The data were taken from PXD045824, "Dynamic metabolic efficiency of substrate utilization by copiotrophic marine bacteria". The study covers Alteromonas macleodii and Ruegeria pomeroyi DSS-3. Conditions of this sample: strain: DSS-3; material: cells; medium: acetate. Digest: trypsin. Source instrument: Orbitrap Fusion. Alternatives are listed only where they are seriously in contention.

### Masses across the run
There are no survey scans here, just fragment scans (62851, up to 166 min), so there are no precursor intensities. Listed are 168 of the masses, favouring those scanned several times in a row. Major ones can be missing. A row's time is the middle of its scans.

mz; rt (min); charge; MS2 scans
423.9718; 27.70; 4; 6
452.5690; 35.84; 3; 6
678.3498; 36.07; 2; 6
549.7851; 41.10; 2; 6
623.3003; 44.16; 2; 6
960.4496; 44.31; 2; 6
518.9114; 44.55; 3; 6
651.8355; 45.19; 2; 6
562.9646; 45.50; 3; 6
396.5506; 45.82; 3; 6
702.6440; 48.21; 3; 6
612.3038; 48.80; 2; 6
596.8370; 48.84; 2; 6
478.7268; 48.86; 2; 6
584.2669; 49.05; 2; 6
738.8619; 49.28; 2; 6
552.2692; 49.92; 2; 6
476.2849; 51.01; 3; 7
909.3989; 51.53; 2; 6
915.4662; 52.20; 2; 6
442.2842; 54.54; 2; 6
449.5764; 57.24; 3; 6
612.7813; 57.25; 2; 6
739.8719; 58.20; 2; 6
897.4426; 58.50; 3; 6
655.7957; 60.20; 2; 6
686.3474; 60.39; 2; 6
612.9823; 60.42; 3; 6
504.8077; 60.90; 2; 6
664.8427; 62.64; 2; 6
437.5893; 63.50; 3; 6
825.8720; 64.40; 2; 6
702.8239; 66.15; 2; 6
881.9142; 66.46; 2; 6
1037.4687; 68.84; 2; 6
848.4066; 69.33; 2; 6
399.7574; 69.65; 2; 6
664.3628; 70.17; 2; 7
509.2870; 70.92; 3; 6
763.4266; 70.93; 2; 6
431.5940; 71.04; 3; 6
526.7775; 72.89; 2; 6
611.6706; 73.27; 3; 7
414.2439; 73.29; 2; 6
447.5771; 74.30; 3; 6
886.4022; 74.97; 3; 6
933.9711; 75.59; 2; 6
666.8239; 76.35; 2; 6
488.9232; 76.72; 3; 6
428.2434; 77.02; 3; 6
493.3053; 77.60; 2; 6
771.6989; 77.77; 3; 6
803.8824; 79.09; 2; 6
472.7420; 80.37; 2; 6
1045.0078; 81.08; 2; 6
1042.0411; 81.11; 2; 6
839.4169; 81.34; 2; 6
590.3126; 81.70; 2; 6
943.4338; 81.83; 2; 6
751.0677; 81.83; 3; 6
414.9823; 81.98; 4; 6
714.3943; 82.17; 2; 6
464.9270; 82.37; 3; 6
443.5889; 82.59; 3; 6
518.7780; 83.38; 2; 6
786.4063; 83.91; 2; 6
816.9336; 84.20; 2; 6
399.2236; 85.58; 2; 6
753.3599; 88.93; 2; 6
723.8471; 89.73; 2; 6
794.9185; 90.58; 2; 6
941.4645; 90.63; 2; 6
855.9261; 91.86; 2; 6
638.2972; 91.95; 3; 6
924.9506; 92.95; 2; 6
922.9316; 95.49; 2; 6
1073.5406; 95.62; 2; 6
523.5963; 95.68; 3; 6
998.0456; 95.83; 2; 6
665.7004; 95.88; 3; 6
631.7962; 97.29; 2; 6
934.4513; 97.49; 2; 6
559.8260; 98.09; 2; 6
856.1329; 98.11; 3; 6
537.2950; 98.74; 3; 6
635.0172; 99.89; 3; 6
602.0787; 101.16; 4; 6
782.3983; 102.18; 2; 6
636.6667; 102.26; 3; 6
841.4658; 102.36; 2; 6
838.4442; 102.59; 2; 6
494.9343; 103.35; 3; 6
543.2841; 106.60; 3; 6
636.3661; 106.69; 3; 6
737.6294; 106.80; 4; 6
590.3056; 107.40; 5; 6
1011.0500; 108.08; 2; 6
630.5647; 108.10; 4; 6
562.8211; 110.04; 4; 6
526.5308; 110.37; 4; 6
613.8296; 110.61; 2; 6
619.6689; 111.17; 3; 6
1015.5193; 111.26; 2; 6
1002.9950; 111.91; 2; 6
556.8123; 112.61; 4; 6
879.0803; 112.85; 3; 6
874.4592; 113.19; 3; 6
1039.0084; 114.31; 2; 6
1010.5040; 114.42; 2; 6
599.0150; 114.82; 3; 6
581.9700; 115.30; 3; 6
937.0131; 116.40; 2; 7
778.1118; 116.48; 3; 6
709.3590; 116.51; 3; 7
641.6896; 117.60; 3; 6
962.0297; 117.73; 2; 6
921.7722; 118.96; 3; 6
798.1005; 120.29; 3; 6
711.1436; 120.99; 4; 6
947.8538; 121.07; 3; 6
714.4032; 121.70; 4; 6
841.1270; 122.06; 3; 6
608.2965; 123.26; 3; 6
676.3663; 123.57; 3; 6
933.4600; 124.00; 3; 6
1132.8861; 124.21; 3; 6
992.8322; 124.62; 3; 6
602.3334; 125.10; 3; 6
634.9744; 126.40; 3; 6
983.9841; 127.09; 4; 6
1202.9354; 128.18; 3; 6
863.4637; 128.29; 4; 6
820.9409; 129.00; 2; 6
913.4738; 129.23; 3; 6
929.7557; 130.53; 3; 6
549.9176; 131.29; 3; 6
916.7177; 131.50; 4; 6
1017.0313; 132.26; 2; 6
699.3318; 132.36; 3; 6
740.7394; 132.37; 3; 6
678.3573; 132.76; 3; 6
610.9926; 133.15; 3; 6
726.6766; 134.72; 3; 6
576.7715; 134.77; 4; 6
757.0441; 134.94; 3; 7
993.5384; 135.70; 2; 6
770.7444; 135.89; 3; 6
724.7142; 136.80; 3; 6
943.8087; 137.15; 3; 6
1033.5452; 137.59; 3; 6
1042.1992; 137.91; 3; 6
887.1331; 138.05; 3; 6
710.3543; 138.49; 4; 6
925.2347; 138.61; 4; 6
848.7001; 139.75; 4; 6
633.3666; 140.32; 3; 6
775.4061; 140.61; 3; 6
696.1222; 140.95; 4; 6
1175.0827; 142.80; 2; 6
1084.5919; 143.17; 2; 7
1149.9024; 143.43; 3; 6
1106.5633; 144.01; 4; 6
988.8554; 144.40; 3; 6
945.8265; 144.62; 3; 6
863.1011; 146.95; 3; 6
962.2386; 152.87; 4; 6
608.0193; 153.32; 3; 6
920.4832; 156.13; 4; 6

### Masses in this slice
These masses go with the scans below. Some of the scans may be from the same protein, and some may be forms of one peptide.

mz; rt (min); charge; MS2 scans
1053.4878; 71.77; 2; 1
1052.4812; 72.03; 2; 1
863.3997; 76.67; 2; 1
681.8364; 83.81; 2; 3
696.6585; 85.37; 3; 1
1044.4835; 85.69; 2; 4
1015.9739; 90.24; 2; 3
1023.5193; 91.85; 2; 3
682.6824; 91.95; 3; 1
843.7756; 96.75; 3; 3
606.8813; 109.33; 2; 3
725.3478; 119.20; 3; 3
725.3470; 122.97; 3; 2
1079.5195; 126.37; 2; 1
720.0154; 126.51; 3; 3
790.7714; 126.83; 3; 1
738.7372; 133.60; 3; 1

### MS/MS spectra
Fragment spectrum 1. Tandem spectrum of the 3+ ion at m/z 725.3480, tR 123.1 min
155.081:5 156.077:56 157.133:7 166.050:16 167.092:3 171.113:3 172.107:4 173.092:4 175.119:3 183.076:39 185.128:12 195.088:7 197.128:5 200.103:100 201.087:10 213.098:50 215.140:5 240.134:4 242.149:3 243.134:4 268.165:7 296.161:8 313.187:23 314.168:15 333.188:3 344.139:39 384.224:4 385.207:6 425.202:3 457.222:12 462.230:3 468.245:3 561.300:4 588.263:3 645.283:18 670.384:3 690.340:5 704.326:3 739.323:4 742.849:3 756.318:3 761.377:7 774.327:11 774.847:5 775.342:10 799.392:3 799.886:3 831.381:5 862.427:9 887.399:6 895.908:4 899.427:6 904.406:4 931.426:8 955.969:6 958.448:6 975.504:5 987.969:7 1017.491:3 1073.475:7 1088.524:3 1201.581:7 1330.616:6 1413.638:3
Fragment assignments:
ion	m/z
y1	156.08
internal-LA-CO	157.13
a2	172.11
internal-AE-CO	173.09
b2-NH3	183.08
internal-LA	185.13
y2-H2O	195.09
b2	200.10
internal-AE	201.09
y2	213.10
internal-EL-CO	215.14
internal-QL	242.15
internal-EL	243.13
b3-NH3	296.16
b3	313.19
internal-LAE	314.17
y3	344.14
b4	384.22
internal-AELA	385.21
y4	457.22
y5	588.26
y6	645.28
y13(2+)	739.32
y14-CH4SO(2+)	742.85
y7-H2O	756.32
y7	774.33
y14(2+)	774.85
y14(2+) isotope	775.34
y15-CH4SO(2+)	799.39
y15(2+)	831.38
y16(2+)	895.91
y17-CH4SO(2+)	899.43
y17(2+)	931.43
y18-CH4SO(2+)	955.97
y9	958.45
y18(2+)	987.97
y10	1073.48
y12	1330.62
Sequences that fit:
1. AQLAELAM(ox)EKDALEGMIMGH (0.99)
Likely co-fragmented peptide: EFGLTDYDASVLTAEVESAR, 3+, precursor 725.01. Ions: y1 175.12, y3 333.19, y4 462.23, y5 561.30, y6 690.34, y7 761.38, y8 862.43, y9 975.50

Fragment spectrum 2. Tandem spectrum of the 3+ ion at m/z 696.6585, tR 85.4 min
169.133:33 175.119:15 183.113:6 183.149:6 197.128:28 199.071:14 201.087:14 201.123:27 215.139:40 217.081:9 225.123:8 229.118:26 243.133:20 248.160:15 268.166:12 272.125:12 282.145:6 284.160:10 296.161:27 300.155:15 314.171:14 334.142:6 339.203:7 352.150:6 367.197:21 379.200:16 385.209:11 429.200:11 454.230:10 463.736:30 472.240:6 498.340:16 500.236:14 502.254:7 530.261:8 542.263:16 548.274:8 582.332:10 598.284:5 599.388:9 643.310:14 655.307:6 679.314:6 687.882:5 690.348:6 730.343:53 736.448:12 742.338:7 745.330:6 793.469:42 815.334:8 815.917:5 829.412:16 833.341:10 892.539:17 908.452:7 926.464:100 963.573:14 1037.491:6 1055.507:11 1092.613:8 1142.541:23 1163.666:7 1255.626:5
Fragment assignments:
ion	m/z
internal-PV-CO	169.13
internal-LS-H2O	183.11
internal-PV	197.13
internal-SE-H2O	199.07
internal-LS	201.12
a2	215.14
internal-SE	217.08
b2-H2O	225.12
b2	243.13
y2	248.16
internal-PVS	284.16
b3-H2O	296.16
b3	314.17
internal-STY-H2O	334.14
internal-STY	352.15
b4-H2O	367.20
y3	379.20
b4	385.21
b5-H2O	454.23
y8(2+)	463.74
b5	472.24
y4	542.26
internal-PVSTY	548.27
b7-H2O	598.28
y5	643.31
b8-H2O	655.31
internal-PVSTYM	679.31
y6	730.34
b9-H2O	815.33
y7	829.41
b9	833.34
y8-H2O	908.45
y8	926.46
y9-H2O	1037.49
y9	1055.51
y10	1142.54
y11	1255.63
Sequences that fit:
1. ELAASGSGC(cam)LSEPVSTYMTK (0.99)

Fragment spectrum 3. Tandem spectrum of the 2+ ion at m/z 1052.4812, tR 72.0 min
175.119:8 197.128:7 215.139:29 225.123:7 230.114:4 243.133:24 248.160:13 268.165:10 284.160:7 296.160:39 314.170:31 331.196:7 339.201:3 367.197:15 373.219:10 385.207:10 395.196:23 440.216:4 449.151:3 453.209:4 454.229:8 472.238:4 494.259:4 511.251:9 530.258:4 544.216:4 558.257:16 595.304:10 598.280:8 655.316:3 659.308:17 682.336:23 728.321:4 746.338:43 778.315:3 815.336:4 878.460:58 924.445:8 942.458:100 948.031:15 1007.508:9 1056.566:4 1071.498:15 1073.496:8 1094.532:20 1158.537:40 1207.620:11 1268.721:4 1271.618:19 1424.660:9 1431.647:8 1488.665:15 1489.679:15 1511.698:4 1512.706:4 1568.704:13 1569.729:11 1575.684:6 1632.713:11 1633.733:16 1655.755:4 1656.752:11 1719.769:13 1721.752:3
Relative to scan 2, this peptide measures about 15.99 Da heavier. The peaks in common include scan 2's b2, b3, b4, b5 and y2. Moved by the same mass: that scan's y3 to 395.20, y4 to 558.26, y5 to 659.31, y6 to 746.34, y8 to 942.46.
Fragment assignments:
ion	m/z
internal-PV	197.13
a2	215.14
b2-H2O	225.12
internal-AAS	230.11
b2	243.13
y2	248.16
internal-PVS	284.16
b3-H2O	296.16
b3	314.17
y3-CH4SO	331.20
b4-H2O	367.20
b4	385.21
y3	395.20
b5-H2O	454.23
b5	472.24
y4-CH4SO	494.26
b6-H2O	511.25
y4	558.26
y5-CH4SO	595.30
b7-H2O	598.28
y5	659.31
y6-CH4SO	682.34
y6-H2O	728.32
y6	746.34
b9-H2O	815.34
y8-CH4SO	878.46
y8-H2O	924.45
y8	942.46
y9-CH4SO	1007.51
y9	1071.50
y10-CH4SO	1094.53
y10	1158.54
y11-CH4SO	1207.62
y11	1271.62
y13-CH4SO	1424.66
y12	1431.65
y13	1488.67
y13 isotope	1489.68
y14-CH4SO	1511.70
y14-CH4SO isotope	1512.71
y14	1575.68
y15	1632.71
y16-CH4SO	1655.76
Sequences that fit:
1. ELAASGSGC(cam)LSEPVSTYM(ox)TK (0.99)

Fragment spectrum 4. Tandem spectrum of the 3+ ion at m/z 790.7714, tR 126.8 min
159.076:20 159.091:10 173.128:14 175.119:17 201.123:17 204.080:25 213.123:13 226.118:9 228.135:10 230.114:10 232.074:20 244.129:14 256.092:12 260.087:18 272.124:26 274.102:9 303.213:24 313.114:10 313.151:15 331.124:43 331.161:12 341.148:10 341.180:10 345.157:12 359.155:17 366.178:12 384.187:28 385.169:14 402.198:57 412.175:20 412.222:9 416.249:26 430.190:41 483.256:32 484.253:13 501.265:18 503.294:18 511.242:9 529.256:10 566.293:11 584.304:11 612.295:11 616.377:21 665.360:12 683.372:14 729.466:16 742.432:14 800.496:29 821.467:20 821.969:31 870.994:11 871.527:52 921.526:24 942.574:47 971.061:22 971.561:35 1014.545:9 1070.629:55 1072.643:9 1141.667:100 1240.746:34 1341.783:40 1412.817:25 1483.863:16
Fragment assignments:
ion	m/z
b2	159.08
internal-VT-CO	173.13
y1	175.12
internal-VT	201.12
internal-AAT-H2O	226.12
internal-SAA	230.11
internal-AAT	244.13
b3-H2O	256.09
internal-SDG	260.09
internal-DGV	272.12
b3	274.10
y2	303.21
b4-H2O	313.11
b4	331.12
internal-SDGV	359.16
a5	402.20
b5	430.19
a6	501.27
y4	503.29
b6	529.26
b7-H2O	612.30
y5	616.38
y6	729.47
y15(2+)	742.43
y7	800.50
y17(2+)	821.47
y17(2+) isotope	821.97
y18(2+)	870.99
y8	871.53
y19(2+)	921.53
y9	942.57
y20(2+)	971.06
y20(2+) isotope	971.56
y10	1070.63
y11	1141.67
y12	1240.75
y13	1341.78
y14	1412.82
y15	1483.86
Sequences that fit:
1. ASDGVVTVSAAATVAQAAAILAEKR (0.99)

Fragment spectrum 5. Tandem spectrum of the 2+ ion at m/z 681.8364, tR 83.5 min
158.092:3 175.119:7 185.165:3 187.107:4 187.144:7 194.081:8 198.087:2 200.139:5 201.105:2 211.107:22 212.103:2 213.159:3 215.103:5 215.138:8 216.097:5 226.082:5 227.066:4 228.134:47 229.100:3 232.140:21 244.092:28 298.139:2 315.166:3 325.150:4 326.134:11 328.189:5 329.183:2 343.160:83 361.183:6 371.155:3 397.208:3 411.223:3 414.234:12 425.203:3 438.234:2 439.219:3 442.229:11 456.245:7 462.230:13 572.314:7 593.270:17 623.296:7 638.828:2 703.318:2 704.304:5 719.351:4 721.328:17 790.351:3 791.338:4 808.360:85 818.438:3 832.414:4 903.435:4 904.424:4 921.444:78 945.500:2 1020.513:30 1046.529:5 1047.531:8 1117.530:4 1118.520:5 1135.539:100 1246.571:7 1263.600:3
Fragment assignments:
ion	m/z
y1-NH3	158.09
y1	175.12
internal-VL-CO	185.17
internal-DV-CO	187.11
internal-SQ-H2O	198.09
a2	200.14
b2-NH3	211.11
internal-VL	213.16
internal-DV	215.10
internal-SQ	216.10
b2	228.13
y2	232.14
internal-QD	244.09
a3	315.17
b3-H2O	325.15
b3-NH3	326.13
internal-DVL	328.19
internal-LSQ	329.18
b3	343.16
y3	361.18
a4	414.23
b4-NH3	425.20
b4	442.23
internal-QDVL	456.25
y4	462.23
y5	593.27
y11-H2O(2+)	623.30
y6-H2O	703.32
y6-NH3	704.30
y6	721.33
y7-H2O	790.35
y7-NH3	791.34
y7	808.36
y8-H2O	903.44
y8-NH3	904.42
y8	921.44
y9	1020.51
y10-H2O	1117.53
y10-NH3	1118.52
y10	1135.54
y11-NH3	1246.57
y11	1263.60
Sequences that fit:
1. VQDVLSQMTEGR (0.99)

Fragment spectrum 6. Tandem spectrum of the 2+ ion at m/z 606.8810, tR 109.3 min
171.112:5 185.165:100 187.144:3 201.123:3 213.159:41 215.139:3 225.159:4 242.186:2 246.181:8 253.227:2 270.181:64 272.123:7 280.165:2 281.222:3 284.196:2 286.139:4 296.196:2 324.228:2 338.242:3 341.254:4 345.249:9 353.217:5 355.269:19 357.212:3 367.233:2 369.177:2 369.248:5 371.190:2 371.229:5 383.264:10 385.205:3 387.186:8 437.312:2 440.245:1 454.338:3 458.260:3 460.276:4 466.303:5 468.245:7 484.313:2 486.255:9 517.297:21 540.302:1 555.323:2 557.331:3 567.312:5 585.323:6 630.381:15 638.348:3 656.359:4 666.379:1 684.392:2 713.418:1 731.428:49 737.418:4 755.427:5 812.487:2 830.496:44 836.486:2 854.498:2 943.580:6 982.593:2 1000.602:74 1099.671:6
Fragment assignments:
ion	m/z
internal-GL	171.11
a2	185.17
internal-TL-CO	187.14
internal-VT	201.12
b2	213.16
internal-TL	215.14
a3	242.19
y2	246.18
b3	270.18
internal-GDV	272.12
internal-LGD	286.14
y3	345.25
a4	355.27
y7-H2O(2+)	357.21
internal-VGLV	369.25
internal-GDVV	371.19
internal-GLVT	371.23
b4	383.26
internal-LGDV	385.21
internal-TLGD	387.19
y4	460.28
y5	517.30
y6	630.38
y7-H2O	713.42
y7	731.43
y8-H2O	812.49
y8	830.50
y9	943.58
y10-H2O	982.59
y10	1000.60
y11	1099.67
Sequences that fit:
1. LVGLVTLGDVVK (0.99)

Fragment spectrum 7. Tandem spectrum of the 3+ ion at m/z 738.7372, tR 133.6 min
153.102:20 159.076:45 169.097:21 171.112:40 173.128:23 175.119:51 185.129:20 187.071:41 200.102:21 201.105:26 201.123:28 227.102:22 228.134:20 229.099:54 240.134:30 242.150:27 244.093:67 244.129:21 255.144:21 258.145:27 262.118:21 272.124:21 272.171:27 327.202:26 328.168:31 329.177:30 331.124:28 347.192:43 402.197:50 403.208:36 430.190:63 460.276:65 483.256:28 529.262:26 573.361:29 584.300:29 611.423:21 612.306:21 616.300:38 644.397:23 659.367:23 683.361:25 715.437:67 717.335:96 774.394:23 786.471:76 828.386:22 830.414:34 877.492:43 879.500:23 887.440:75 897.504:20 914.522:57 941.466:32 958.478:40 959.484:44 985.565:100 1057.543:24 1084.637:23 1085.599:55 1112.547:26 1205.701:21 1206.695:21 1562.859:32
Against scan 4, the neutral mass is about 156.10 Da lighter. The peaks in common include that scan's b2, b4, b5 and b6. Moved by the same mass: scan 4's y4 to 347.19 (y3 here), y5 to 460.28 (y4 here), y6 to 573.36 (y5 here), y7 to 644.40 (y6 here), y8 to 715.44 (y7 here).
Fragment assignments:
ion	m/z
b2	159.08
internal-AAT	244.13
y2-H2O	258.15
internal-DGV	272.12
internal-AAAI	327.20
y3-H2O	329.18
b4	331.12
y3	347.19
a5	402.20
b5	430.19
y4	460.28
b6	529.26
y5	573.36
b7-H2O	612.31
y6	644.40
y7	715.44
y8	786.47
b10	887.44
y9-NH3	897.50
y9	914.52
b11	958.48
b11 isotope	959.48
y10	985.57
y11	1084.64
b13-H2O	1112.55
Sequences that fit:
1. ASDGVVTVSAAATVAQAAAILAEK (0.99)
Likely co-fragmented peptide: DAGLGVAVLRPEQALAPMVVAGLGQEMPR, 4+, precursor 737.15. Ions: y1 175.12, b2 187.07, b3 244.09, y2 272.17, b7 584.30, y6 717.34, y7 830.41, y10 1057.54

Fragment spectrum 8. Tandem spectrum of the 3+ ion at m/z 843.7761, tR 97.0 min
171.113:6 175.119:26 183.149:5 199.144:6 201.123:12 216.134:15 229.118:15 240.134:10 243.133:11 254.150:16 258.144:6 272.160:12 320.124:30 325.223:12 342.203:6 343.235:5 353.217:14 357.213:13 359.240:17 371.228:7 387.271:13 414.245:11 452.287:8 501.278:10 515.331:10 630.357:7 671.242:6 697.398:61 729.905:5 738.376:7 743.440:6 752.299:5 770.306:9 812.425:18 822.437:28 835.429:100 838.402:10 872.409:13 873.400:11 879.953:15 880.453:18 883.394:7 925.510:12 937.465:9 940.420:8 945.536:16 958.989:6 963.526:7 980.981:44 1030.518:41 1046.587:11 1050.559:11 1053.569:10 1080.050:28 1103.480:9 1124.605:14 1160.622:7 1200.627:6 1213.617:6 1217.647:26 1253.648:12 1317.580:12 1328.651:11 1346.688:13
Fragment assignments:
ion	m/z
b2	171.11
y1	175.12
internal-GTV-H2O	240.13
b3-H2O	254.15
internal-GTV	258.14
b3	272.16
a4	343.24
b4-H2O	353.22
internal-GTVV	357.21
b4	371.23
y3	387.27
b5-H2O	452.29
y15(2+)	822.44
y16(2+)	879.95
y16(2+) isotope	880.45
y17(2+)	937.47
y18(2+)	980.98
y19(2+)	1030.52
y20(2+)	1080.05
Sequences that fit:
1. IGTVVVSDDGETAQGILSERDIVR (0.90)
Likely co-fragmented peptide: EMTDHGVLGYVDYSKPYTDAIR, 3+, precursor 844.07. Ions: y3 359.24, b6 671.24, y6 738.38, y7 835.43, b8 883.39, b9 940.42, y8 963.53, y9 1050.56, b10 1103.48, y10 1213.62, b12 1317.58, y11 1328.65

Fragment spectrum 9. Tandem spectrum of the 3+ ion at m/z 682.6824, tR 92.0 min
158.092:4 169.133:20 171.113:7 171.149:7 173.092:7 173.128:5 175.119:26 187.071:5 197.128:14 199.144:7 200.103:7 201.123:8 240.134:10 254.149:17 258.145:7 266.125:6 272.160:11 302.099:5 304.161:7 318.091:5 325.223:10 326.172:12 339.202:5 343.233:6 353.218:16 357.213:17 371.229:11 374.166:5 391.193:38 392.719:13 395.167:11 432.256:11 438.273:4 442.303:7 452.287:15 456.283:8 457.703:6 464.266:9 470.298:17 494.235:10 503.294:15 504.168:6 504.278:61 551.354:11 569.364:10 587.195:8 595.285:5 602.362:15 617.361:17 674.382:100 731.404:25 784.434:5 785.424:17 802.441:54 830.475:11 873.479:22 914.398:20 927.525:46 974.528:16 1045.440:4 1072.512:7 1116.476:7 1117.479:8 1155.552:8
Against scan 8, the neutral mass is about 483.28 Da lighter. Shared peaks include scan 8's b2, b3, b4 and y1.
Fragment assignments:
ion	m/z
y1-NH3	158.09
b2	171.11
internal-VV-CO	171.15
internal-TA	173.09
internal-TV-CO	173.13
y1	175.12
internal-GE	187.07
internal-VV	199.14
internal-AQ	200.10
internal-TV	201.12
internal-GTV-H2O	240.13
b3-H2O	254.15
internal-GTV	258.15
b3	272.16
internal-DGE	302.10
y2	304.16
internal-SDD	318.09
a4	343.23
b4-H2O	353.22
internal-GTVV	357.21
b4	371.23
y3-NH3	374.17
y3	391.19
y7-H2O(2+)	392.72
a5	442.30
b5-H2O	452.29
b5	470.30
y4	504.28
b6-H2O	551.35
b6	569.36
y5	617.36
y6	674.38
y7-H2O	784.43
y7	802.44
y8	873.48
y9	974.53
b11	1072.51
b12-H2O	1155.55
Sequences that fit:
1. IGTVVVSDDGETAQGILSER (0.99)
Likely co-fragmented peptide: AGHEVTGFDMAPVEVAGVTR, 3+, precursor 681.67. Ions: b3 266.13, b4 395.17, y4 432.26, b5 494.24, y5 503.29, b6 595.29, y6 602.36, y7 731.40, y8 830.48, b9 914.40, y9 927.53, b10 1045.44, b11 1116.48

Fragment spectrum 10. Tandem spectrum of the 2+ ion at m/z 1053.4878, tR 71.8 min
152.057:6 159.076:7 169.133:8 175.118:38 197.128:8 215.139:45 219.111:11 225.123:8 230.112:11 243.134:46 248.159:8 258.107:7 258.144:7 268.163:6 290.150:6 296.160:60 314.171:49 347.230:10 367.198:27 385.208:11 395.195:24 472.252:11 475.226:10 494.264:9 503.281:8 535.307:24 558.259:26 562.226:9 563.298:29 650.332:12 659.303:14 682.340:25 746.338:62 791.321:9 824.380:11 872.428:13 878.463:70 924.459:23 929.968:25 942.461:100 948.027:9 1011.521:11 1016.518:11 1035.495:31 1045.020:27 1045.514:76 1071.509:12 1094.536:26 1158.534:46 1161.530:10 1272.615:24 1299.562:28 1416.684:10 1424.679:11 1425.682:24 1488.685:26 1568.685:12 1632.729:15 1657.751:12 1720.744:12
Fragment assignments:
ion	m/z
internal-AS	159.08
internal-PV-CO	169.13
internal-PV	197.13
a2	215.14
b2-H2O	225.12
internal-AAS	230.11
b2	243.13
y2	248.16
b3-H2O	296.16
b3	314.17
b4-H2O	367.20
b4	385.21
y3	395.20
y4-CH4SO	494.26
y4	558.26
y5	659.30
y6-CH4SO	682.34
y6	746.34
y8-CH4SO	878.46
y8-H2O	924.46
y8	942.46
y9	1071.51
y10-CH4SO	1094.54
y10	1158.53
y13-CH4SO	1424.68
y13-CH4SO isotope	1425.68
y13	1488.69
y15	1632.73
Sequences that fit:
1. ELAASGSGC(cam)LSEPVSTYM(ox)TK picked at isotope +2 (0.99)

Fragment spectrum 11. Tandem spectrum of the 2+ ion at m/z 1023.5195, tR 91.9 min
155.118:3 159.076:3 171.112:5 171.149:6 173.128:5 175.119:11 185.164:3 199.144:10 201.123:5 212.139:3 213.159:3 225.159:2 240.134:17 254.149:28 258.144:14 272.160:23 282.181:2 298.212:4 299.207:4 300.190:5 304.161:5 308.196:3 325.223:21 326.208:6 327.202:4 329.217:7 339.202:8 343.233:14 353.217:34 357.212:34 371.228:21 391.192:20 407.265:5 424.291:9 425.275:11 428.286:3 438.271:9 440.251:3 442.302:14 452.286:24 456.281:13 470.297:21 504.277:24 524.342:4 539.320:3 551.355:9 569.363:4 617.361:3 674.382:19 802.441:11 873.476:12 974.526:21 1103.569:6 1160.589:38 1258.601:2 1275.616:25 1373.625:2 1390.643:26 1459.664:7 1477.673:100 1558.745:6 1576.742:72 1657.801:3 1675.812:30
The same neutral mass as scan 9, in a different charge state and at about the same time. Recurring here: that scan's y2, y3, y4, y5, y6, y7, y8 and y9.
Fragment assignments:
ion	m/z
internal-GT	159.08
b2	171.11
internal-VV-CO	171.15
internal-TV-CO	173.13
y1	175.12
internal-VV	199.14
internal-TV	201.12
internal-GTV-H2O	240.13
b3-H2O	254.15
internal-GTV	258.14
b3	272.16
internal-TVV-H2O	282.18
internal-VVV	298.21
internal-TVV	300.19
y2	304.16
a4	343.23
b4-H2O	353.22
internal-GTVV	357.21
b4	371.23
y3	391.19
a5	442.30
b5-H2O	452.29
b5	470.30
y4	504.28
b6-H2O	551.36
b6	569.36
y5	617.36
y6	674.38
y7	802.44
y8	873.48
y9	974.53
y10	1103.57
y11	1160.59
y12	1275.62
y13-NH3	1373.63
y13	1390.64
y14-H2O	1459.66
y14	1477.67
y15-H2O	1558.75
y15	1576.74
y16-H2O	1657.80
y16	1675.81
Sequences that fit:
1. IGTVVVSDDGETAQGILSER (0.99)

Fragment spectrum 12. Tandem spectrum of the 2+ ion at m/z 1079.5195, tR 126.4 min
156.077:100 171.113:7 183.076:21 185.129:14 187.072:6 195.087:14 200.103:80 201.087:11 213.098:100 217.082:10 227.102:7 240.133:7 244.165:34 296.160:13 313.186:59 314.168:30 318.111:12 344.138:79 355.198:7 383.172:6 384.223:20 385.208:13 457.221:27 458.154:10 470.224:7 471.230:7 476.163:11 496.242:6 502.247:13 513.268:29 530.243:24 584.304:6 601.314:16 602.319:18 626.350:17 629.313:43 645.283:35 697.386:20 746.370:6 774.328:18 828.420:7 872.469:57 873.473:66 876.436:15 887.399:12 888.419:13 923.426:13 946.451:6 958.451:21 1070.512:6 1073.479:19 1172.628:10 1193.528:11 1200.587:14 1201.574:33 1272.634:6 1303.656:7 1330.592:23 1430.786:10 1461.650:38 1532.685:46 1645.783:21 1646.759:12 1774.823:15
Against scan 1, this peptide measures about 16.00 Da lighter. Shared peaks include scan 1's y2, y3, y4, y6, y7, y9, y10 and y12. Moved by the same mass, divided by the ion's charge: that scan's y17(2+) to 923.43.
Fragment assignments:
ion	m/z
y1	156.08
b2-NH3	183.08
internal-LA	185.13
internal-DA	187.07
y2-H2O	195.09
b2	200.10
internal-AE	201.09
y2	213.10
b3-NH3	296.16
b3	313.19
internal-LAE	314.17
internal-EGM	318.11
y3	344.14
b4	384.22
internal-AELA	385.21
y4	457.22
b5-NH3	496.24
b5	513.27
b6	626.35
y6	645.28
b7	697.39
y7	774.33
b8	828.42
y8	887.40
y17(2+)	923.43
y9	958.45
precursor-H2O(2+)	1070.51
y10	1073.48
b11	1200.59
y11	1201.57
y12	1330.59
y13	1461.65
y14	1532.69
y15	1645.78
y16	1774.82
Sequences that fit:
1. AQLAELAMEKDALEGMIMGH (0.99)

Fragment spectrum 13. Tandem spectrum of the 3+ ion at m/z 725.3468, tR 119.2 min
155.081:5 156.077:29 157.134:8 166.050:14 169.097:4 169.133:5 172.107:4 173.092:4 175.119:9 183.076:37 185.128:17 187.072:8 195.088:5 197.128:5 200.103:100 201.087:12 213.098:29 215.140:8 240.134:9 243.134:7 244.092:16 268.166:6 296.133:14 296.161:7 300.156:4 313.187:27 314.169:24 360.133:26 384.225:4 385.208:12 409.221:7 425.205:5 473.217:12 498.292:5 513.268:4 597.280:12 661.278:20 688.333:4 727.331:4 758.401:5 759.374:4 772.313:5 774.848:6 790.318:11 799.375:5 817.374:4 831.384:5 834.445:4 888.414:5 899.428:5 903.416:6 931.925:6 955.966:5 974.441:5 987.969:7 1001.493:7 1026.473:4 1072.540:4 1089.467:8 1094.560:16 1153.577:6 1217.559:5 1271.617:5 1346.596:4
Same precursor as scan 1, but 4 min earlier. A modification may sit on another residue here, which would move the fragments between the two sites. The peaks in common include scan 1's b2, b3, b4, y1, y2, y14(2+), y15(2+) and y18(2+).
Fragment assignments:
ion	m/z
y1	156.08
internal-LA-CO	157.13
a2	172.11
internal-AE-CO	173.09
b2-NH3	183.08
internal-LA	185.13
internal-DA	187.07
y2-H2O	195.09
b2	200.10
internal-AE	201.09
y2	213.10
internal-EL-CO	215.14
internal-EL	243.13
y3-CH4SO	296.13
b3-NH3	296.16
internal-DAL	300.16
b3	313.19
internal-LAE	314.17
y3	360.13
b4	384.23
internal-AELA	385.21
y4-CH4SO	409.22
y4	473.22
b5	513.27
y6-CH4SO	597.28
y6	661.28
y7-H2O	772.31
y14(2+)	774.85
y7	790.32
y15(2+)	831.38
y18-CH4SO(2+)	955.97
y9	974.44
y18(2+)	987.97
y10	1089.47
y11	1217.56
b12	1271.62
y12	1346.60
Sequences that fit:
1. AQLAELAMEKDALEGMIM(ox)GH (0.99)

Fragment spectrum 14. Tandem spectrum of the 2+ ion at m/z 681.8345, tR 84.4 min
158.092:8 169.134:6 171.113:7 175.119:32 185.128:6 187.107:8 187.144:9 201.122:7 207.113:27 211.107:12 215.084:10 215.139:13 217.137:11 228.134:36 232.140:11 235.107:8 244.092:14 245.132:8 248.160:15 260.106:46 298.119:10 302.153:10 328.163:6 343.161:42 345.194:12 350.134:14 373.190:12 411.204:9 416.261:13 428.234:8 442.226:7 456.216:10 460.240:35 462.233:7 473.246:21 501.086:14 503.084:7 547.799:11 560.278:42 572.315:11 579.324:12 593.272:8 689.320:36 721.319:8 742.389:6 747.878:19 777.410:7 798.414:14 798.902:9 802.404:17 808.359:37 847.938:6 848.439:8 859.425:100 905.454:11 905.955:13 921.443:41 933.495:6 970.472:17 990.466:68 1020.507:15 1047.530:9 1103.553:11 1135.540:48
The same precursor as scan 5. Recurring here: scan 5's y1, y2, y4, y5, y7, y8, y9 and y10.
Fragment assignments:
ion	m/z
y1-NH3	158.09
y1	175.12
b2-NH3	211.11
b2	228.13
y2	232.14
b3	343.16
b4	442.23
y4	462.23
y5	593.27
y7	808.36
y8	921.44
y9	1020.51
y10	1135.54
Sequences that fit:
1. VQDVLSQMTEGR (0.99)
Likely co-fragmented peptide: AGMLMGLESPSNR, 2+, precursor 681.83. Ions: b3 260.11, b4 373.19, y4 473.25, y5 560.28, y6 689.32, y7 802.40, y8 859.43, y9 990.47, y10 1103.55

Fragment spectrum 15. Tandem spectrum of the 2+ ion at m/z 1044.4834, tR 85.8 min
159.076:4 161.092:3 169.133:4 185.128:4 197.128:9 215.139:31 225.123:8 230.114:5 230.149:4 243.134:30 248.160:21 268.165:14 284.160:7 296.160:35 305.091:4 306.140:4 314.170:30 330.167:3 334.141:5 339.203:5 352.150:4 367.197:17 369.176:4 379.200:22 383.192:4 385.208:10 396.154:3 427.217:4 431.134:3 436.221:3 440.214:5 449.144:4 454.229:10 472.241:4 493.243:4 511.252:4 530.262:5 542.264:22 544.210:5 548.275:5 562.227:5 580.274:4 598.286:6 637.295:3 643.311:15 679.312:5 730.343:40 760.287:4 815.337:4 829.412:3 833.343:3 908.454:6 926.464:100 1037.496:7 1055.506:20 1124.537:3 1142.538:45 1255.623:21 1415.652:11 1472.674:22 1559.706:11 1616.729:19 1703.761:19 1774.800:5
Same neutral mass as scan 2, at another charge and at about the same time. The peaks in common include that scan's y4, y5, y6, y7, y8, y9, y10 and y11.
Fragment assignments:
ion	m/z
internal-AS	159.08
internal-PV-CO	169.13
internal-LA	185.13
internal-PV	197.13
a2	215.14
b2-H2O	225.12
internal-AAS	230.11
y2-H2O	230.15
b2	243.13
y2	248.16
internal-PVS	284.16
b3-H2O	296.16
internal-SGC(cam)	305.09
b3	314.17
internal-LSE	330.17
internal-STY-H2O	334.14
internal-STY	352.15
b4-H2O	367.20
y3	379.20
b4	385.21
internal-LSEP	427.22
b5-H2O	454.23
b5	472.24
b6-H2O	511.25
y4	542.26
internal-PVSTY	548.28
b7-H2O	598.29
y5	643.31
internal-PVSTYM	679.31
y6	730.34
b9-H2O	815.34
y7	829.41
b9	833.34
y8-H2O	908.45
y8	926.46
y9-H2O	1037.50
y9	1055.51
y10-H2O	1124.54
y10	1142.54
y11	1255.62
y12	1415.65
y13	1472.67
y14	1559.71
y15	1616.73
y16	1703.76
y17	1774.80
Sequences that fit:
1. ELAASGSGC(cam)LSEPVSTYMTK (0.99)

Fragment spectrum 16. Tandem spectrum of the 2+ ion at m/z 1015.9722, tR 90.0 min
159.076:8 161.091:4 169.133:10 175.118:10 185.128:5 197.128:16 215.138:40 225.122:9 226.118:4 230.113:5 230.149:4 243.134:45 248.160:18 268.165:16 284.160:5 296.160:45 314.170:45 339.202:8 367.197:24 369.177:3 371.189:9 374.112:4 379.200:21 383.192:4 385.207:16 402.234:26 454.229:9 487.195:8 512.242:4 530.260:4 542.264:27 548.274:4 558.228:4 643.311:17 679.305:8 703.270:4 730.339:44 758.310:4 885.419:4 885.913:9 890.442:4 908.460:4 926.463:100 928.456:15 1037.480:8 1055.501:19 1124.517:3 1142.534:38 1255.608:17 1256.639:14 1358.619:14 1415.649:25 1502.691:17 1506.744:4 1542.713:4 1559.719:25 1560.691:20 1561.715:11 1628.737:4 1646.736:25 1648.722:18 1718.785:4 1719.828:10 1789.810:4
Against scan 15, this peptide measures about 57.02 Da lighter. The peaks in common include scan 15's y2, y3, y4, y5, y6, y8, y9 and y10. Moved by the same mass: scan 15's y12 to 1358.62, y13 to 1415.65, y14 to 1502.69, y16 to 1646.74.
Fragment assignments:
ion	m/z
internal-AS	159.08
internal-PV-CO	169.13
internal-LA	185.13
internal-PV	197.13
a2	215.14
b2-H2O	225.12
internal-AAS	230.11
y2-H2O	230.15
b2	243.13
y2	248.16
internal-PVS	284.16
b3-H2O	296.16
b3	314.17
b4-H2O	367.20
y3	379.20
b4	385.21
b5-H2O	454.23
y4	542.26
internal-PVSTY	548.27
y5	643.31
internal-PVSTYM	679.31
y6	730.34
b9-H2O	758.31
y8-H2O	908.46
y8	926.46
y9	1055.50
y10-H2O	1124.52
y10	1142.53
y12	1358.62
y13	1415.65
y14	1502.69
y16-H2O	1628.74
y16	1646.74
Sequences that fit:
1. ELAASGSGCLSEPVSTYMTK (0.99)

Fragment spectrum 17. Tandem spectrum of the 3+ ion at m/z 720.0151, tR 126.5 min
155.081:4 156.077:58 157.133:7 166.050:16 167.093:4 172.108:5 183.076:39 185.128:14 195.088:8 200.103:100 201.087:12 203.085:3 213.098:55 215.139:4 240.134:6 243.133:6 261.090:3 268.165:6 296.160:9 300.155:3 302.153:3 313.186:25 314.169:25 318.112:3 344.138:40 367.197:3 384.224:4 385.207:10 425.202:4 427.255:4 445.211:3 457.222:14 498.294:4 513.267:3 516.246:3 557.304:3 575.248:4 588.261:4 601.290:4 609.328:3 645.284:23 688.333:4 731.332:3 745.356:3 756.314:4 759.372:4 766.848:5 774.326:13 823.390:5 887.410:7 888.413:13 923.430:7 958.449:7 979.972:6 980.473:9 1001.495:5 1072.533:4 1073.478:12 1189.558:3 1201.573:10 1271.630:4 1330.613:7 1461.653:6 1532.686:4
The same neutral mass as scan 12, in a different charge state and at about the same time. Recurring here: that scan's y8, y9, y10, y11, y12, y13, y14 and y17(2+).
Fragment assignments:
ion	m/z
y1	156.08
internal-LA-CO	157.13
a2	172.11
b2-NH3	183.08
internal-LA	185.13
y2-H2O	195.09
b2	200.10
internal-AE	201.09
internal-AM	203.09
y2	213.10
internal-EL-CO	215.14
internal-EL	243.13
internal-ME	261.09
b3-NH3	296.16
internal-DAL	300.16
internal-GMI	302.15
b3	313.19
internal-LAE	314.17
internal-EGM	318.11
y3	344.14
b4-NH3	367.20
b4	384.22
internal-AELA	385.21
internal-LAEL	427.26
internal-ELAM	445.21
y4	457.22
b5	513.27
y5	588.26
y11(2+)	601.29
b6-NH3	609.33
y6	645.28
y13(2+)	731.33
y7-H2O	756.31
y14(2+)	766.85
y7	774.33
y15(2+)	823.39
y8	887.41
y17(2+)	923.43
y9	958.45
y18(2+)	979.97
y18(2+) isotope	980.47
y10	1073.48
y11	1201.57
b12	1271.63
y12	1330.61
y13	1461.65
y14	1532.69
Sequences that fit:
1. AQLAELAMEKDALEGMIMGH (0.99)

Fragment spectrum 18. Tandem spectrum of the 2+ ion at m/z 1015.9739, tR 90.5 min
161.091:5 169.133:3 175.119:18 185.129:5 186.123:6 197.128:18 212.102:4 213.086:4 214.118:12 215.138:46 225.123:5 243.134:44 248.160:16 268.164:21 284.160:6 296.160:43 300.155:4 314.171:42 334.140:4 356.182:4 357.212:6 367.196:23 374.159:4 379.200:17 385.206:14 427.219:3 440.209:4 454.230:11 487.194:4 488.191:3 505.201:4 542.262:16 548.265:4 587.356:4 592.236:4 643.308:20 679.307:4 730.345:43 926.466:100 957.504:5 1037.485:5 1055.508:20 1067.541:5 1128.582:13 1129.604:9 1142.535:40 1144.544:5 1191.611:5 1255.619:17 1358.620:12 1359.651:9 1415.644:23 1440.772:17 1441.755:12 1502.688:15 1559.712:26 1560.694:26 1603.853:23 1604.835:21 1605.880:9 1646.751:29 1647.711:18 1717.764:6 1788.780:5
Same precursor as scan 16. Shared peaks include that scan's y6, y8, y9, y10, y12, y13, y14 and y16.
Fragment assignments:
ion	m/z
internal-PV-CO	169.13
internal-LA	185.13
internal-PV	197.13
a2	215.14
b2-H2O	225.12
b2	243.13
y2	248.16
internal-PVS	284.16
b3-H2O	296.16
b3	314.17
a4	357.21
b4-H2O	367.20
y3	379.20
b4	385.21
internal-LSEP	427.22
b5-H2O	454.23
y4	542.26
y5	643.31
internal-PVSTYM	679.31
y6	730.35
y8	926.47
y9-H2O	1037.49
y9	1055.51
y10	1142.54
y11	1255.62
y12	1358.62
y13	1415.64
y14	1502.69
y15	1559.71
y16	1646.75
y17	1717.76
y18	1788.78
Sequences that fit:
1. ELAASGSGCLSEPVSTYMTK (0.99)

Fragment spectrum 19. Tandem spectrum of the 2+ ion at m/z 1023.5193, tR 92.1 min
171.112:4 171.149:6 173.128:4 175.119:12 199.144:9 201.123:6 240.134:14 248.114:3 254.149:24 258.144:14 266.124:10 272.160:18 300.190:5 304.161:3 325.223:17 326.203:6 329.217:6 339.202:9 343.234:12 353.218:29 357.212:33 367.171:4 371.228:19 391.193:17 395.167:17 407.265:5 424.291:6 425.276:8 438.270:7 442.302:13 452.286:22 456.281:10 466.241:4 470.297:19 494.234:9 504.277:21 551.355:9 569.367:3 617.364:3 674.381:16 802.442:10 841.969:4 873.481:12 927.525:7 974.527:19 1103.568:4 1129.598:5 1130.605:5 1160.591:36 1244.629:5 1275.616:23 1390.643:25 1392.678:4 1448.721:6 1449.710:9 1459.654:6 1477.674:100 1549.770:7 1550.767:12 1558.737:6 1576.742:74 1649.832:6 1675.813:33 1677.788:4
The same precursor as scan 11 and at about the same time. Shared peaks include that scan's y9, y10, y11, y12, y13, y14, y15 and y16.
Fragment assignments:
ion	m/z
b2	171.11
internal-VV-CO	171.15
internal-TV-CO	173.13
y1	175.12
internal-VV	199.14
internal-TV	201.12
internal-GTV-H2O	240.13
b3-H2O	254.15
internal-GTV	258.14
b3	272.16
internal-TVV	300.19
y2	304.16
a4	343.23
b4-H2O	353.22
internal-GTVV	357.21
b4	371.23
y3	391.19
a5	442.30
b5-H2O	452.29
b5	470.30
y4	504.28
b6-H2O	551.36
b6	569.37
y5	617.36
y6	674.38
y7	802.44
y8	873.48
y9	974.53
y10	1103.57
y11	1160.59
y12	1275.62
y13	1390.64
y14-H2O	1459.65
y14	1477.67
y15-H2O	1558.74
y15	1576.74
y16	1675.81
Sequences that fit:
1. IGTVVVSDDGETAQGILSER (0.99)
Likely co-fragmented peptide: AGHEVTGFDMAPVEVAGVTR, 2+, precursor 1022.01. Ions: b3 266.12, b4 395.17, b5 494.23, y9 927.53, y11 1129.60, y12 1244.63, y14 1448.72, y15 1549.77

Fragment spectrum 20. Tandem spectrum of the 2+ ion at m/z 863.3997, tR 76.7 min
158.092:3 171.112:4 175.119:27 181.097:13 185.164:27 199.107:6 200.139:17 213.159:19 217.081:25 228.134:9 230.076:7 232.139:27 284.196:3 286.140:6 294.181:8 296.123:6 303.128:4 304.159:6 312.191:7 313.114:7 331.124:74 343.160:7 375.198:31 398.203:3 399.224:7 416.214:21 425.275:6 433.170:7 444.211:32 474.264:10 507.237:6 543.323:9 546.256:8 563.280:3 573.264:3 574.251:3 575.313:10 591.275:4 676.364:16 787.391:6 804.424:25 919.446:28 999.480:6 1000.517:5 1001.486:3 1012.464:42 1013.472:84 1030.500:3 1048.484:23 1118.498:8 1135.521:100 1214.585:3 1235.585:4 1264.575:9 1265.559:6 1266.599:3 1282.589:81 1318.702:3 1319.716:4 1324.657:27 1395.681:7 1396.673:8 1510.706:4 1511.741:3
Fragment assignments:
ion	m/z
y1-NH3	158.09
internal-VA	171.11
y1	175.12
internal-NL-CO	200.14
b2	217.08
internal-NL	228.13
internal-DN	230.08
a3	303.13
y2	304.16
b3-H2O	313.11
b3	331.12
internal-DNL	343.16
y3	375.20
a4	416.21
b4	444.21
y4	474.26
a5	563.28
b5-H2O	573.26
b5-NH3	574.25
y5	575.31
b5	591.28
y6	676.36
y7-NH3	787.39
y7	804.42
y8	919.45
y9	1048.48
y10-NH3	1118.50
y10	1135.52
y11-H2O	1264.58
y11-NH3	1265.56
y11	1282.59
y12	1395.68
y12 isotope	1396.67
Sequences that fit:
1. TDNLFSEDQTTVAER (0.99)

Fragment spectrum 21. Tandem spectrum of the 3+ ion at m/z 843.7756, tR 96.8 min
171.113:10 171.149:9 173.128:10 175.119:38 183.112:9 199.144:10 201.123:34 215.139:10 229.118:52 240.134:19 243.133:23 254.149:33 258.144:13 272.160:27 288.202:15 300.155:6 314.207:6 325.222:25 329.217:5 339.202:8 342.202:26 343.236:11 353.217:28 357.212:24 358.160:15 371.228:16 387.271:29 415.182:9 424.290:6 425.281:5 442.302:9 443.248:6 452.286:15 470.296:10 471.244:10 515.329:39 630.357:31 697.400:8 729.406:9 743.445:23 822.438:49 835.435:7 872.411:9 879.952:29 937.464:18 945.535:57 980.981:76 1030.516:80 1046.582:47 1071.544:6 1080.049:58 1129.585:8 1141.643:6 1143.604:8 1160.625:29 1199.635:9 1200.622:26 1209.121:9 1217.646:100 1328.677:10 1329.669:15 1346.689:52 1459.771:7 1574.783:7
Same precursor as scan 8 and at about the same time. Shared peaks include that scan's y1, y3, y15(2+), y16(2+), y17(2+), y18(2+), y19(2+) and y20(2+).
Fragment assignments:
ion	m/z
b2	171.11
y1	175.12
internal-GTV-H2O	240.13
b3-H2O	254.15
internal-GTV	258.14
b3	272.16
internal-ILS	314.21
a4	343.24
b4-H2O	353.22
internal-GTVV	357.21
b4	371.23
y3	387.27
a5	442.30
internal-ILSE	443.25
b5-H2O	452.29
b5	470.30
y13(2+)	729.41
y15(2+)	822.44
y16(2+)	879.95
y17(2+)	937.46
y18(2+)	980.98
y19(2+)	1030.52
y20-NH3(2+)	1071.54
y20(2+)	1080.05
y21(2+)	1129.59
Sequences that fit:
1. IGTVVVSDDGETAQGILSERDIVR (0.90)

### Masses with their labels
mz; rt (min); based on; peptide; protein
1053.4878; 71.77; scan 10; ELAASGSGC(cam)LSEPVSTYM(ox)TK picked at isotope +2; CBS domain protein (Q5LRC8)
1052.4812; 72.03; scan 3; ELAASGSGC(cam)LSEPVSTYM(ox)TK; CBS domain protein (Q5LRC8)
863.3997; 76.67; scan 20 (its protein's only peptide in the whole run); TDNLFSEDQTTVAER; scpA (rests on one peptide)
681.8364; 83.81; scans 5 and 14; VQDVLSQMTEGR; CBS domain protein (Q5LRC8)
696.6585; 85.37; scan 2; ELAASGSGC(cam)LSEPVSTYMTK; CBS domain protein (Q5LRC8)
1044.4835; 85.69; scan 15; ELAASGSGC(cam)LSEPVSTYMTK; CBS domain protein (Q5LRC8)
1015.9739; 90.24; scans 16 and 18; ELAASGSGCLSEPVSTYMTK; CBS domain protein (Q5LRC8)
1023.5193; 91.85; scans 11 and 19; IGTVVVSDDGETAQGILSER; CBS domain protein (Q5LRC8)
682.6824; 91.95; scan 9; IGTVVVSDDGETAQGILSER; CBS domain protein (Q5LRC8)
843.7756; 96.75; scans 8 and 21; IGTVVVSDDGETAQGILSERDIVR; CBS domain protein (Q5LRC8)
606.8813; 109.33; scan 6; LVGLVTLGDVVK; CBS domain protein (Q5LRC8)
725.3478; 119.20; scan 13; AQLAELAMEKDALEGMIM(ox)GH; CBS domain protein (Q5LRC8)
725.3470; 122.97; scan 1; AQLAELAM(ox)EKDALEGMIMGH; CBS domain protein (Q5LRC8)
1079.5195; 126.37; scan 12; AQLAELAMEKDALEGMIMGH; CBS domain protein (Q5LRC8)
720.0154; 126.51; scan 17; AQLAELAMEKDALEGMIMGH; CBS domain protein (Q5LRC8)
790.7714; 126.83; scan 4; ASDGVVTVSAAATVAQAAAILAEKR; CBS domain protein (Q5LRC8)
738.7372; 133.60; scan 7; ASDGVVTVSAAATVAQAAAILAEK; CBS domain protein (Q5LRC8)

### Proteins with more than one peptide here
- Scans 1, 2, 3, 4, 5, 6, 7, 8, 9, 10, 11, 12, 13, 14, 15, 16, 17, 18, 19 and 21: 8 peptides of CBS domain protein (SPO2201, Q5LRC8). These scans cover residues 11-79, 90-101 and 113-144 of its 144 residues.